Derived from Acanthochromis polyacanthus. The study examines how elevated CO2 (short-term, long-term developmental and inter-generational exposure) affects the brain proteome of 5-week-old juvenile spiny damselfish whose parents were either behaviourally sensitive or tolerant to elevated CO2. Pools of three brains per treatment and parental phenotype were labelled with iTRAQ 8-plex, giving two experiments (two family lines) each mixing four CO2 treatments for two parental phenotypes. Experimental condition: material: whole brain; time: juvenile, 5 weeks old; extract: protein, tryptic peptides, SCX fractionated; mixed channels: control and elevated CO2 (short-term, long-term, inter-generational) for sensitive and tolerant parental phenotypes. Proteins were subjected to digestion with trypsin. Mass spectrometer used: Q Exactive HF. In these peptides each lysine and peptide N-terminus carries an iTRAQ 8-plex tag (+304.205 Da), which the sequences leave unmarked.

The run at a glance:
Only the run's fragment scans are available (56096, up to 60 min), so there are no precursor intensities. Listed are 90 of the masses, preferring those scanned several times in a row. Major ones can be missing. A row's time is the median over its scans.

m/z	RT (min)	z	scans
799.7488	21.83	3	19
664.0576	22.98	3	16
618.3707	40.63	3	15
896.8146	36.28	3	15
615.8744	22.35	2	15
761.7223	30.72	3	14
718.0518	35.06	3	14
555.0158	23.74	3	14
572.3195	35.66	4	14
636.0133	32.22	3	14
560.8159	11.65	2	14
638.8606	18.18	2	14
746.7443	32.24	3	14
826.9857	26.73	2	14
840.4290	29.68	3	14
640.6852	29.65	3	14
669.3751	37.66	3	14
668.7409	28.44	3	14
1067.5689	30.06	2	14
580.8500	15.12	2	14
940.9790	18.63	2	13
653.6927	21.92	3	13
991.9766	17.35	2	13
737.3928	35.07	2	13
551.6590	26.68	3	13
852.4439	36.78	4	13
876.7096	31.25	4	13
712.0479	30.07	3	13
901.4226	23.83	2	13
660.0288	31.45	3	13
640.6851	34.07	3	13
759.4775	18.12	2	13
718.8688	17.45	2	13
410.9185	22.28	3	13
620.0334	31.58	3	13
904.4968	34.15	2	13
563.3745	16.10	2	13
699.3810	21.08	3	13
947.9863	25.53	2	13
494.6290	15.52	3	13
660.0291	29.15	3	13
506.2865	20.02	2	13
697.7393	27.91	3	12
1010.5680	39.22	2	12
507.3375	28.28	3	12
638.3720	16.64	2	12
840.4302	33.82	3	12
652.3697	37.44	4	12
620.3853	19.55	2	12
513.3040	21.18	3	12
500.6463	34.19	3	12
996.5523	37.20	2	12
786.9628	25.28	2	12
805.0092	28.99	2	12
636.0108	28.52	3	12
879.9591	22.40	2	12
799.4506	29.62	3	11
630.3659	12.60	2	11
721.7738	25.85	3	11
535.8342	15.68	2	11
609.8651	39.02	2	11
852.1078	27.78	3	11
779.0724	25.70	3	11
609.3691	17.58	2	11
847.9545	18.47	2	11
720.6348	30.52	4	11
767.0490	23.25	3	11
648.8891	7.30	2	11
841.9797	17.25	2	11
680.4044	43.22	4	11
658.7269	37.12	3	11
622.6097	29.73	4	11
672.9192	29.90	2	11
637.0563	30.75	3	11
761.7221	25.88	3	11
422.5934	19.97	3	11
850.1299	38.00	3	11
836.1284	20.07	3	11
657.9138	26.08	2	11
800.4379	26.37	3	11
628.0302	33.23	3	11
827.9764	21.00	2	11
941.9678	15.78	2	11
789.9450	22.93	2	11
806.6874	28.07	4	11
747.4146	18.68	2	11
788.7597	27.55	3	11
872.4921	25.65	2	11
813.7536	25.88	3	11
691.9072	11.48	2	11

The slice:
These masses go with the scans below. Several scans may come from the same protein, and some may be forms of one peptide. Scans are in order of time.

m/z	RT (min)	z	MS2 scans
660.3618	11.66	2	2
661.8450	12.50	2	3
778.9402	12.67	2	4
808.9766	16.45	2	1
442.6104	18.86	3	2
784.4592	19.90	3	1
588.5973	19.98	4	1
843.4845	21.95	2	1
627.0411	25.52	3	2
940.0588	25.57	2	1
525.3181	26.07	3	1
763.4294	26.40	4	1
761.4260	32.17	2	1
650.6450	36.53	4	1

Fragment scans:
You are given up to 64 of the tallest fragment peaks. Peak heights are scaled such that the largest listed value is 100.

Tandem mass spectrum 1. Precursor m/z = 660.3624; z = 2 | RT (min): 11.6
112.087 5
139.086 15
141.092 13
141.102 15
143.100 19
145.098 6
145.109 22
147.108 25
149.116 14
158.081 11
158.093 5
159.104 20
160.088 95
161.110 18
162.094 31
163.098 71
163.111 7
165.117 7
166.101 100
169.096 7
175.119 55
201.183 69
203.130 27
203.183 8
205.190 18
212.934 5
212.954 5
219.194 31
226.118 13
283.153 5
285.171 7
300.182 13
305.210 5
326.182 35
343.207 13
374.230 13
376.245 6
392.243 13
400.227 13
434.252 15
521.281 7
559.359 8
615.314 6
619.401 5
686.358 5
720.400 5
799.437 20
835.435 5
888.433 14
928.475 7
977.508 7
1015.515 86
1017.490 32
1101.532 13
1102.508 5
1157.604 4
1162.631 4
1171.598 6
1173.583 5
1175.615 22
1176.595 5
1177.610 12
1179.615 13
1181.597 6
Rank 1: SEGGLSAAPAR
Posterior probability: 0.99
Protein: Adaptor related protein complex 3 subunit sigma 2 (A0A3Q1FZ32)
Annotation: y1+ 175.119, y3-NH3+ 326.182, y9+ 799.437, b1+ 392.243, y3+ 343.207, y9++ 400.227, b2+ 521.281, b8+ 977.508, y10+ 928.475, cleaved tag 305.210, b6+ 835.435, immonium R-NH3 112.087, y1-NH3+ 158.093

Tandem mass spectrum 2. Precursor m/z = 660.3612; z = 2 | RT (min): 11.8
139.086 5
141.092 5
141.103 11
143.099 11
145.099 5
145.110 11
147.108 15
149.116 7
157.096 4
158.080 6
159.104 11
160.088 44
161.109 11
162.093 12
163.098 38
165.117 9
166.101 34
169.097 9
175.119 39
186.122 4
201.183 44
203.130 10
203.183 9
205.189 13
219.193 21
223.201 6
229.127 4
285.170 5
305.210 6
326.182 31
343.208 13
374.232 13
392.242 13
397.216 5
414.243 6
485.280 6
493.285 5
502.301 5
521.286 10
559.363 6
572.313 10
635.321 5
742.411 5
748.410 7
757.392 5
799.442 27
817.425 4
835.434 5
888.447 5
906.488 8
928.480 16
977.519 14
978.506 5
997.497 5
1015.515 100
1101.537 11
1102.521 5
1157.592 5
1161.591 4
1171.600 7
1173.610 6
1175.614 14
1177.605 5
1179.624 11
The same precursor as scan 1 and at about the same time. Recurring here: scan 1's b1+, b2+, b6+, b8+, y1+, y3+, y9+ and y10+.
Rank 1: SEGGLSAAPAR
Posterior probability: 0.99
Protein: Adaptor related protein complex 3 subunit sigma 2 (A0A3Q1FZ32)
Annotation: y1+ 175.119, y3-NH3+ 326.182, y9+ 799.442, y10+ 928.480, b8+ 977.519, y3+ 343.208, b1+ 392.242, b2+ 521.286, y6+ 572.313, b7+ 906.488, b5+ 748.410, y5+ 485.280, cleaved tag 305.210, y4+ 414.243, y4-NH3+ 397.216, b6+ 835.434, b4+ 635.321, y8+ 742.411, a2+ 493.285, b6-H2O+ 817.425, y2-NH3+ 229.127

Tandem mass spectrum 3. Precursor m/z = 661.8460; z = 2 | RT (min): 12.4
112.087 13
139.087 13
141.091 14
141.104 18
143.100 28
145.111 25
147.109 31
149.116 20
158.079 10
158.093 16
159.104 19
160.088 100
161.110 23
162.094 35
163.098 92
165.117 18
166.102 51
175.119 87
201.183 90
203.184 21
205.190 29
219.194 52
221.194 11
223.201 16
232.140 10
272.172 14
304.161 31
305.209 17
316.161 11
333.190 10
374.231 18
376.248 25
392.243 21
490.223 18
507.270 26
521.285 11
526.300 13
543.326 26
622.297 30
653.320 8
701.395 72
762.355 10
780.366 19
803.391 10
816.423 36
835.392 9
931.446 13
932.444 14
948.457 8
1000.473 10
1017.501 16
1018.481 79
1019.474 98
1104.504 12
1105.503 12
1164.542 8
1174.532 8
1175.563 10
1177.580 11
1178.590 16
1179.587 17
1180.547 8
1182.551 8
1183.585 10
Rank 1: SDDGTPLTGR
Posterior probability: 0.99
Protein: Basal cell adhesion molecule (Lutheran blood group) (A0A3Q1F6X9)
Annotation: y1+ 175.119, y7+ 701.395, y8+ 816.423, b3+ 622.297, y5+ 543.326, b2+ 507.270, b1+ 392.243, b5+ 780.366, y1-NH3+ 158.093, y9+ isotope 932.444, y5-NH3+ 526.300, immonium R-NH3 112.087, y9+ 931.446, y3-NH3+ 316.161, y3+ 333.190, y2+ 232.140, b5-H2O+ 762.355

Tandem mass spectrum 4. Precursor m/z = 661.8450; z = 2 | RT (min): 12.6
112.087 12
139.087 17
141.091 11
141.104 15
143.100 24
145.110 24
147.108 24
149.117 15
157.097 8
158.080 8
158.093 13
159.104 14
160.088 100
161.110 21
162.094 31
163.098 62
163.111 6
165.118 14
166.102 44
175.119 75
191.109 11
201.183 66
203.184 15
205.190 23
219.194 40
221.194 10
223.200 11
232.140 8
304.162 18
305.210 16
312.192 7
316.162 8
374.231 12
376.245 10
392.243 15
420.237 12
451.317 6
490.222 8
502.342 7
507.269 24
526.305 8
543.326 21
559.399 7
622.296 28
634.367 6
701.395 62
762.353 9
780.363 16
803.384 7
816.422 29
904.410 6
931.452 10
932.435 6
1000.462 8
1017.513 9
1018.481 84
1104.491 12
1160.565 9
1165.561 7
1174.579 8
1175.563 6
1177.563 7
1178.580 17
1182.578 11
Same precursor as scan 3 and at about the same time. Shared peaks include scan 3's b3+, b5+, y1+, y2+, y5+, y7+, y8+ and y9+.
Rank 1: SDDGTPLTGR
Posterior probability: 0.99
Protein: Basal cell adhesion molecule (Lutheran blood group) (A0A3Q1F6X9)
Annotation: y1+ 175.119, y7+ 701.395, y8+ 816.422, b3+ 622.296, b2+ 507.269, y5+ 543.326, cleaved tag 305.210, b5+ 780.363, b1+ 392.243, y1-NH3+ 158.093, immonium R-NH3 112.087, y9+ 931.452, b5-H2O+ 762.353, y2+ 232.140, y3-NH3+ 316.162, y5-NH3+ 526.305, int. TPL 312.192

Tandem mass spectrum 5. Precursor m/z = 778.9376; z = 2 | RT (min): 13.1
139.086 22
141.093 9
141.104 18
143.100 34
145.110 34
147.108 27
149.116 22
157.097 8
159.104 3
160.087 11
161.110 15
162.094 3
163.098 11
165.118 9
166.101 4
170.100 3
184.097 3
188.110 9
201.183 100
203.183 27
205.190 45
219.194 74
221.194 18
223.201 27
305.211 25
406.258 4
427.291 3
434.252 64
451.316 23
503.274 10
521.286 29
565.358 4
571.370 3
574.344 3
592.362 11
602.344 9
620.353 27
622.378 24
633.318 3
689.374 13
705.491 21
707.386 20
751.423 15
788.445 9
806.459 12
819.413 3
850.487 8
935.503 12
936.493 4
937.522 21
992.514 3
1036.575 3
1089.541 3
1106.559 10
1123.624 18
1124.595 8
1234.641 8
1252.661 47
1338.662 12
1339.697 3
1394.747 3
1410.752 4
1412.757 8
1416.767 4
Rank 1: ESVSVEGNK
Posterior probability: 0.99
Protein: Basal cell adhesion molecule (Lutheran blood group) (A0A3Q1F6X9)
Annotation: b1+ 434.252, b2+ 521.286, b3+ 620.353, cleaved tag 305.211, y3+ 622.378, y1+ 451.316, y6+ 937.522, b4+ 707.386, y8+ 1123.624, y4+ 751.423, b4-H2O+ 689.374, b6+ 935.503, b5+ 806.459, a3+ 592.362, b8+ 1106.559, b2-H2O+ 503.274, b3-H2O+ 602.344, b5-H2O+ 788.445, y5+ 850.487, a1+ 406.258, y2+ 565.358, b7+ 992.514, b8-NH3+ 1089.541, y7+ 1036.575

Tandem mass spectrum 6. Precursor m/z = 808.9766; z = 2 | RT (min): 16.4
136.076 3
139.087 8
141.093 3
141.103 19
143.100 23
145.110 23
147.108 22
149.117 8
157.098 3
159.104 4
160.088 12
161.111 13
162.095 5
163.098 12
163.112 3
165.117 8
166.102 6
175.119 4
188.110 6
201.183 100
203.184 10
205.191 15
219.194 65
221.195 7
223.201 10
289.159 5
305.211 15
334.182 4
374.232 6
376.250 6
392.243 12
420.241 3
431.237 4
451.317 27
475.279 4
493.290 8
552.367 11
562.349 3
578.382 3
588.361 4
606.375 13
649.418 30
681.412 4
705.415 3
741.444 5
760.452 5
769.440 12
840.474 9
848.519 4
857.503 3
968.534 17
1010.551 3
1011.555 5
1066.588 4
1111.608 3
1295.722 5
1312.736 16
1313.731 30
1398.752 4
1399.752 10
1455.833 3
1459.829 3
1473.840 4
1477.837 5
Rank 1: STLYAQPTK
Posterior probability: 0.99
Protein: Basal cell adhesion molecule (Lutheran blood group) (A0A3Q1F6X9)
Annotation: y3+ 649.418, y1+ 451.317, b6+ 968.534, cleaved tag 305.211, b3+ 606.375, b1+ 392.243, b4+ 769.440, y2+ 552.367, b5+ 840.474, b2+ 493.290, y4-NH3+ 760.452, a4+ 741.444, b2-H2O+ 475.279, b3-H2O+ 588.361, y5+ 848.519, a3+ 578.382, immonium Y 136.076

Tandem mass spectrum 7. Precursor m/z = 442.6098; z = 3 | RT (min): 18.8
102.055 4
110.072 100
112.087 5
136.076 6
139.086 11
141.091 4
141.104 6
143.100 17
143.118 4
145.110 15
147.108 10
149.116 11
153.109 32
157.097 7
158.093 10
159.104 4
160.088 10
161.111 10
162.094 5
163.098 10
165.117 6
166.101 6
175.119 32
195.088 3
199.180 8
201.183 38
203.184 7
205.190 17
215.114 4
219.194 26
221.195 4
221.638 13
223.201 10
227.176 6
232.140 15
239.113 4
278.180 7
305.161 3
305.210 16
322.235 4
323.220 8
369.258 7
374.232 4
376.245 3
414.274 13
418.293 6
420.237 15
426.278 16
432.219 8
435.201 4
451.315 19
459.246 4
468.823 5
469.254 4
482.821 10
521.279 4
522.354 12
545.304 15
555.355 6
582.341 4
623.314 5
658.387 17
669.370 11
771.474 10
Rank 1: HIIILAEGR
Posterior probability: 0.99
Protein: adenosylhomocysteinase (A0A3Q1GSM9)
Annotation: immonium H 110.072, y1+ 175.119, y6+ 658.387, cleaved tag 305.210, y5+ 545.304, y2+ 232.140, a1+ 414.274, b1++ 221.638, y1-NH3+ 158.093, y7+ 771.474, y4+ 432.219, b2++ 278.180, b2+ 555.355, immonium R-NH3 112.087, immonium E 102.055, y2-NH3+ 215.114

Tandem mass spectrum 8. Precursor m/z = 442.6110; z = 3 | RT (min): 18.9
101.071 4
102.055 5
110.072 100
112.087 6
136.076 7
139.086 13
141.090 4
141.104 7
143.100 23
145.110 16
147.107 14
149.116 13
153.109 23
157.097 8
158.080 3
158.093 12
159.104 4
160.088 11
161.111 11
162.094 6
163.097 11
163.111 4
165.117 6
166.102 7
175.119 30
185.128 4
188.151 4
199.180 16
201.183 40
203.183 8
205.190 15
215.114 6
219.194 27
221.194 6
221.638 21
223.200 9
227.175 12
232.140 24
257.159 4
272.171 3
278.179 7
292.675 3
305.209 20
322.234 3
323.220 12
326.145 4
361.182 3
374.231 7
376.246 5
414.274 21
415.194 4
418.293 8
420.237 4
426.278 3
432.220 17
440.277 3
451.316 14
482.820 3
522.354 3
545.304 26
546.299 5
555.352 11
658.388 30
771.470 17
Same precursor as scan 7 and at about the same time. The peaks in common include that scan's b2+, b2++, y1+, y2+, y4+, y5+, y6+ and y7+.
Rank 1: HIIILAEGR
Posterior probability: 0.99
Protein: adenosylhomocysteinase (A0A3Q1GSM9)
Annotation: immonium H 110.072, y6+ 658.388, y1+ 175.119, y5+ 545.304, y2+ 232.140, b1++ 221.638, a1+ 414.274, cleaved tag 305.209, y4+ 432.220, y7+ 771.470, int. II-CO 199.180, y1-NH3+ 158.093, int. II 227.175, b2+ 555.352, b2++ 278.179, y2-NH3+ 215.114, immonium R-NH3 112.087, immonium E 102.055, int. LA 185.128, y4-NH3+ 415.194, y3+ 361.182

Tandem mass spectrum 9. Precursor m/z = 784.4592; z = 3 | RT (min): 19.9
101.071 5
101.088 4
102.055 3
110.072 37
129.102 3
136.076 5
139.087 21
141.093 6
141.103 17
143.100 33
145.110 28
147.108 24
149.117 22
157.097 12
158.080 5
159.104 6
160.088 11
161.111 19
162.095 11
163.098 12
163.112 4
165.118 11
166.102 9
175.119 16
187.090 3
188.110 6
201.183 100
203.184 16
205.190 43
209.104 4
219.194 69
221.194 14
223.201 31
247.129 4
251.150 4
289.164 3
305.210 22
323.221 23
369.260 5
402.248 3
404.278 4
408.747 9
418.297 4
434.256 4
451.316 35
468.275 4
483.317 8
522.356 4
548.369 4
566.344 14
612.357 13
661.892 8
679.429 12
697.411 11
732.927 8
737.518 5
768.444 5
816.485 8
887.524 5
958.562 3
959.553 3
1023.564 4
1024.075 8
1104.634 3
Rank 1: KLDEEVAAAHLDK
Posterior probability: 0.99
Protein: adenosylhomocysteinase (A0A3Q1GSM9)
Annotation: immonium H 110.072, y1+ 451.316, cleaved tag 305.210, y2+ 566.344, b5++ 612.357, y3+ 679.429, b7++ 697.411, y4++ 408.747, b3++ 483.317, y4+ 816.485, b8++ 732.927, b6++ 661.892, b9++ 768.444, b1++ 369.260, b1+ 737.518, y5+ 887.524, immonium E 102.055, y6+ 958.562

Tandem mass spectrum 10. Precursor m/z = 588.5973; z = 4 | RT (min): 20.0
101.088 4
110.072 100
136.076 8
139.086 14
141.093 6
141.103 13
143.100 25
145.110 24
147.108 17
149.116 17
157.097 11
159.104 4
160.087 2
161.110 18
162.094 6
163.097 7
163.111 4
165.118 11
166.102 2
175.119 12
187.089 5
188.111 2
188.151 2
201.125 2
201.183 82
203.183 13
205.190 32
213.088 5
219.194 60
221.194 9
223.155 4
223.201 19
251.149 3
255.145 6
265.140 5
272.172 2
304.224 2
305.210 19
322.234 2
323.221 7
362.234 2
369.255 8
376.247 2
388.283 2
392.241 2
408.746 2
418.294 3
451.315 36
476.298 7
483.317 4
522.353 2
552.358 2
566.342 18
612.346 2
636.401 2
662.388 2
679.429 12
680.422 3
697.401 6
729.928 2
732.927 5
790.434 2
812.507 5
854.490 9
Same neutral mass as scan 9, in a different charge state and at about the same time. The peaks in common include scan 9's b1++, b3++, b7++, b8++, y1+, y2+, y3+ and y4++.
Rank 1: KLDEEVAAAHLDK
Posterior probability: 0.99
Protein: adenosylhomocysteinase (A0A3Q1GSM9)
Annotation: immonium H 110.072, y1+ 451.315, cleaved tag 305.210, y2+ 566.342, y3+ 679.429, b1++ 369.255, b7++ 697.401, b8++ 732.927, b3++ 483.317, y4++ 408.746

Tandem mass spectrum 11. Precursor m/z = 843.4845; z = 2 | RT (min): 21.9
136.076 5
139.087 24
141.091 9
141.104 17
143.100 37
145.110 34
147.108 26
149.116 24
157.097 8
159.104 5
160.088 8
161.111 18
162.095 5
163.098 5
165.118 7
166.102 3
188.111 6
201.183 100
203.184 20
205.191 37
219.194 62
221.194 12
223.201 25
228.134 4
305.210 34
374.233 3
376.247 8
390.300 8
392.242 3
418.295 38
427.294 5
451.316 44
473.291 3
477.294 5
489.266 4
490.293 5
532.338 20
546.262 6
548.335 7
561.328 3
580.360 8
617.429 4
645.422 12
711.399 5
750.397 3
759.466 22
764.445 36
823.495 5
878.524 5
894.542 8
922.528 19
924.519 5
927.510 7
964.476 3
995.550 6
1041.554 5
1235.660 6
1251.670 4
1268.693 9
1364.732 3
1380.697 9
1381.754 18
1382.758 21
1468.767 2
Rank 1: INLNYPSEK
Posterior probability: 0.99
Protein: Basal cell adhesion molecule (Lutheran blood group) (A0A3Q1F6X9)
Annotation: y1+ 451.316, b1+ 418.295, y4+ 764.445, cleaved tag 305.210, b4+ 759.466, b2+ 532.338, b5+ 922.528, b3+ 645.422, y8+ 1268.693, y2+ 580.360, a1+ 390.300, y5+ 927.510, b8+ 1235.660, immonium Y 136.076, y6+ 1041.554, a3+ 617.429

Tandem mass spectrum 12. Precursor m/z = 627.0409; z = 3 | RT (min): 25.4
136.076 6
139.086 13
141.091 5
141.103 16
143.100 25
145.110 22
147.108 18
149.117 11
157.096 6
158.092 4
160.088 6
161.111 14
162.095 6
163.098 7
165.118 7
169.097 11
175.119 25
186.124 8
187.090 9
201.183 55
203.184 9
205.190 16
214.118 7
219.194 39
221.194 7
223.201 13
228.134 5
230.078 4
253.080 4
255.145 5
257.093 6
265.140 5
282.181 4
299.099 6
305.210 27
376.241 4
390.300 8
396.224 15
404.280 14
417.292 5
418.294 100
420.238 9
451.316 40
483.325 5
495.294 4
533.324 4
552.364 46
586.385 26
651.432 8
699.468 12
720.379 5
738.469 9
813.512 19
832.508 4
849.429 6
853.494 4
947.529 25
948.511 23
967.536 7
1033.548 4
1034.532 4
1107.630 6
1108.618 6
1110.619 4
Rank 1: IPAINVNDSVTK
Posterior probability: 0.99
Protein: adenosylhomocysteinase (A0A3Q1GSM9)
Annotation: b1+ 418.294, y2+ 552.364, y1+ 451.316, cleaved tag 305.210, b3+ 586.385, b5+ 813.512, int. PAIN 396.224, b4+ 699.468, y4+ 738.469, y3+ 651.432, a1+ 390.300, y6+ 967.536, int. PAINV 495.294, y5+ 853.494, int. PAI 282.181

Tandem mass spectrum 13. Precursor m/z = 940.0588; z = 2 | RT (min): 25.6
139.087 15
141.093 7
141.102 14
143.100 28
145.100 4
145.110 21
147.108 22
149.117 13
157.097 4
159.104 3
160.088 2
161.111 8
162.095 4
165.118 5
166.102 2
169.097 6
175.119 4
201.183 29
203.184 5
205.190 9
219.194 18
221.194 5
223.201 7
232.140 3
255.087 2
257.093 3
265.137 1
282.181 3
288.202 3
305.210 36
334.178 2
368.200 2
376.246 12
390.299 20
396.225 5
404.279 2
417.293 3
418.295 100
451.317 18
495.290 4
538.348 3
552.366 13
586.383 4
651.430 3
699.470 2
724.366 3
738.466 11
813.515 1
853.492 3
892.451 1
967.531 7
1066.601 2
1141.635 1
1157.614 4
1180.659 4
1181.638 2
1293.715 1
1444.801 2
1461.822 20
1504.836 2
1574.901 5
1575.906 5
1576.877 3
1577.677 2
The same neutral mass as scan 12, at another charge and at about the same time. Shared peaks include scan 12's b4+, b5+, y1+, y2+, y3+, y4+, y5+ and y6+.
Rank 1: IPAINVNDSVTK
Posterior probability: 0.99
Protein: adenosylhomocysteinase (A0A3Q1GSM9)
Annotation: b1+ 418.295, cleaved tag 305.210, a1+ 390.299, y11+ 1461.822, y1+ 451.317, y2+ 552.366, y4+ 738.466, y6+ 967.531, int. PAIN 396.225, y8+ 1180.659, b3+ 586.383, int. PAINV 495.290, y3+ 651.430, y5+ 853.492, int. PAI 282.181, y11-NH3+ 1444.801, y7+ 1066.601, b4+ 699.470, b8+ 1141.635, y9+ 1293.715, b5+ 813.515

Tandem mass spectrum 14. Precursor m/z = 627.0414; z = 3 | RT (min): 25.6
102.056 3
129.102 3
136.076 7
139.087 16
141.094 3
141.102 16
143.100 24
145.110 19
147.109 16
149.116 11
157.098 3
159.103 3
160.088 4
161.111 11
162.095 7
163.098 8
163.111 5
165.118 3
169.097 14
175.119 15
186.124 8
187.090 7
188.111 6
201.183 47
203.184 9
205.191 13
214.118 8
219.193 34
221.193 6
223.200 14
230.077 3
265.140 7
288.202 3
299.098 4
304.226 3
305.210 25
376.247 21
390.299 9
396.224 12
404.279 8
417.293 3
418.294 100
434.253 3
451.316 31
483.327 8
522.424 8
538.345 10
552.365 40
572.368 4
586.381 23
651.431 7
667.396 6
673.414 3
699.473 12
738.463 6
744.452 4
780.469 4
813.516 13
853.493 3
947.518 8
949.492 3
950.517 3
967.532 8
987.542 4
The same neutral mass as scan 13, at another charge and at about the same time. Recurring here: scan 13's b4+, b5+, y1+, y2+, y3+, y4+, y5+ and y6+.
Rank 1: IPAINVNDSVTK
Posterior probability: 0.99
Protein: adenosylhomocysteinase (A0A3Q1GSM9)
Annotation: b1+ 418.294, y2+ 552.365, y1+ 451.316, cleaved tag 305.210, b3+ 586.381, b5+ 813.516, int. PAIN 396.224, b4+ 699.473, a1+ 390.299, y6+ 967.532, y3+ 651.431, y4+ 738.463, y6-NH3+ 950.517, y5+ 853.493

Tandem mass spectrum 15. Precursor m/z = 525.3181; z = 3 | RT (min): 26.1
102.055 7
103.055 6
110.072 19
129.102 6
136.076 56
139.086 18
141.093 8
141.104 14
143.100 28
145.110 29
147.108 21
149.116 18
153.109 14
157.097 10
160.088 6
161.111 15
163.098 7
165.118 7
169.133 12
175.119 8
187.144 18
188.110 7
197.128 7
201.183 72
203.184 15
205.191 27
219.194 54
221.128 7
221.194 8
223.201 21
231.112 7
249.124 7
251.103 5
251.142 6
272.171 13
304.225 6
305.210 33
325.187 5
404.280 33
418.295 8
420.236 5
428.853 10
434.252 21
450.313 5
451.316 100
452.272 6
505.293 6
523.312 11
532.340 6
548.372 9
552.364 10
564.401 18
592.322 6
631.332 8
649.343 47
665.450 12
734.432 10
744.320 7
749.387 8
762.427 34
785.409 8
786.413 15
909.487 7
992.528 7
Rank 1: EASGLFTIK
Posterior probability: 0.99
Protein: Basal cell adhesion molecule (Lutheran blood group) (A0A3Q1F6X9)
Annotation: y1+ 451.316, b4+ 649.343, b5+ 762.427, cleaved tag 305.210, b1+ 434.252, y2+ 564.401, y3+ 665.450, a5+ 734.432, b4-H2O+ 631.332, b6+ 909.487, b7-H2O+ 992.528, immonium E 102.055, b2+ 505.293, b3+ 592.322

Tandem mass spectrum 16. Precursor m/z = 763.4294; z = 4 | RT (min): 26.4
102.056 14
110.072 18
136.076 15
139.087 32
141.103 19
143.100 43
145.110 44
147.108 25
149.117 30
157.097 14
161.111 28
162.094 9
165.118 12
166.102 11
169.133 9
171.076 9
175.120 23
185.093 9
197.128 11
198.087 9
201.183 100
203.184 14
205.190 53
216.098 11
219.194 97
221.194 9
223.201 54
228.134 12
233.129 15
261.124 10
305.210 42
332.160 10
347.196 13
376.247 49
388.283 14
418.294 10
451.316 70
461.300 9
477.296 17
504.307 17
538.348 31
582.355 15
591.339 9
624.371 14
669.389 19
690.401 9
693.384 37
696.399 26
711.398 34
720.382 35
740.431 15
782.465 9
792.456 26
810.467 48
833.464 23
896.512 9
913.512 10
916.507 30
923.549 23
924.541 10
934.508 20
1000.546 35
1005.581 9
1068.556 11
Rank 1: ATFSVLNTSPVKEGDTVNMK
Posterior probability: 0.99
Protein: Basal cell adhesion molecule (Lutheran blood group) (A0A3Q1F6X9)
Annotation: y1+ 451.316, b1+ 376.247, b5+ 810.467, cleaved tag 305.210, b4-H2O+ 693.384, b4+ 711.398, y3+ 696.399, b5-H2O+ 792.456, b6+ 923.549, b2+ 477.296, y2+ 582.355, b3+ 624.371, immonium E 102.056, y7+ 1068.556, y11++ 913.512, y5+ 896.512, a5+ 782.465

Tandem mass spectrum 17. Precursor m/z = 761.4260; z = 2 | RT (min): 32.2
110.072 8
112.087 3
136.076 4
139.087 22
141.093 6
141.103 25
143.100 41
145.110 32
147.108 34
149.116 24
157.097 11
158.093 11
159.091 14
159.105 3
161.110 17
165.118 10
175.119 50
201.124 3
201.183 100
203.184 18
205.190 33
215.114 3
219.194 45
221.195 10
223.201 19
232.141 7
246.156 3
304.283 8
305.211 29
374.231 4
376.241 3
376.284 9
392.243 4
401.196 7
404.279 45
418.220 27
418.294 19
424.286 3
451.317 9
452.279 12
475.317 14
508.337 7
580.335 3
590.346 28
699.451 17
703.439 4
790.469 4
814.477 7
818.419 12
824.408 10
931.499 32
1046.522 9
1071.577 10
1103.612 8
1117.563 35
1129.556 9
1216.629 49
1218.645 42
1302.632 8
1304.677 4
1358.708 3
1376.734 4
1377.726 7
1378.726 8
Rank 1: VADISLAEWGR as its M+1 isotope
Posterior probability: 0.99
Protein: adenosylhomocysteinase (A0A3Q1GSM9)
Annotation: y1+ 175.119, b1+ 404.279, y10+ 1117.563, y8+ 931.499, cleaved tag 305.211, b3+ 590.346, y3+ 418.220, b2+ 475.317, immonium W 159.091, y7+ 818.419, y1-NH3+ 158.093, a1+ 376.284, y9+ 1046.522, b8+ 1103.612, y2+ 232.141, y3-NH3+ 401.196, b5+ 790.469, y2-NH3+ 215.114, immonium R-NH3 112.087

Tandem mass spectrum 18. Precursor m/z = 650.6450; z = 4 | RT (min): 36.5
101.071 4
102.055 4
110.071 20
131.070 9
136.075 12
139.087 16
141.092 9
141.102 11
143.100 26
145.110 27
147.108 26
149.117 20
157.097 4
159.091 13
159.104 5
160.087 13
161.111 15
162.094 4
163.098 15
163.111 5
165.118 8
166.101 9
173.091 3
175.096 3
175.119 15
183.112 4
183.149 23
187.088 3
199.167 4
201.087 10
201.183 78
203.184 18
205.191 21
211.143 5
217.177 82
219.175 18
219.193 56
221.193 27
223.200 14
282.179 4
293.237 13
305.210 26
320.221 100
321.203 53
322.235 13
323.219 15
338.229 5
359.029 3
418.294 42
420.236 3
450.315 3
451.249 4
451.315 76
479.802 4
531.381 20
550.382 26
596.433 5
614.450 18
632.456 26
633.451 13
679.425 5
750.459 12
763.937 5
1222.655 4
Rank 1: IIWFKDDLPIAEVK
Posterior probability: 0.99
Protein: Basal cell adhesion molecule (Lutheran blood group) (A0A3Q1F6X9)
Annotation: y1+ 451.315, b1+ 418.294, cleaved tag 305.210, y2+ 550.382, b2+ 531.381, immonium W 159.091, y4+ 750.459, y3+ 679.425, b7++ 763.937, immonium E 102.055

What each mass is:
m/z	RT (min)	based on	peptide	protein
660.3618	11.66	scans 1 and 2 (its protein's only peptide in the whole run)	SEGGLSAAPAR	Adaptor related protein complex 3 subunit sigma 2 (A0A3Q1FZ32) (rests on one peptide)
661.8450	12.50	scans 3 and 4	SDDGTPLTGR	Basal cell adhesion molecule (Lutheran blood group) (A0A3Q1F6X9)
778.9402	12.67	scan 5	ESVSVEGNK	Basal cell adhesion molecule (Lutheran blood group) (A0A3Q1F6X9)
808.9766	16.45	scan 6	STLYAQPTK	Basal cell adhesion molecule (Lutheran blood group) (A0A3Q1F6X9)
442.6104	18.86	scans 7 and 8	HIIILAEGR	adenosylhomocysteinase (A0A3Q1GSM9)
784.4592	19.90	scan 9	KLDEEVAAAHLDK	adenosylhomocysteinase (A0A3Q1GSM9)
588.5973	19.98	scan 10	KLDEEVAAAHLDK	adenosylhomocysteinase (A0A3Q1GSM9)
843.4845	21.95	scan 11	INLNYPSEK	Basal cell adhesion molecule (Lutheran blood group) (A0A3Q1F6X9)
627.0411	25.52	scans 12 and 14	IPAINVNDSVTK	adenosylhomocysteinase (A0A3Q1GSM9)
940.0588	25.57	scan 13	IPAINVNDSVTK	adenosylhomocysteinase (A0A3Q1GSM9)
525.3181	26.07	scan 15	EASGLFTIK	Basal cell adhesion molecule (Lutheran blood group) (A0A3Q1F6X9)
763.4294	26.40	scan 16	ATFSVLNTSPVKEGDTVNMK	Basal cell adhesion molecule (Lutheran blood group) (A0A3Q1F6X9)
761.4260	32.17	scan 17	VADISLAEWGR as its M+1 isotope	adenosylhomocysteinase (A0A3Q1GSM9)
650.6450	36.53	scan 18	IIWFKDDLPIAEVK	Basal cell adhesion molecule (Lutheran blood group) (A0A3Q1F6X9)

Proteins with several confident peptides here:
- Scans 3, 4, 5, 6, 11, 15, 16 and 18: 7 peptides of Basal cell adhesion molecule (Lutheran blood group) (A0A3Q1F6X9). These scans cover residues 84-93, 176-189, 204-221, 251-279 and 470-478 of its 616 residues.
- Scans 7, 8, 9, 10, 12, 13, 14 and 17: 4 peptides of adenosylhomocysteinase (A0A3Q1GSM9). These scans cover residues 9-19, 176-187, 336-344 and 390-402 of its 433 residues.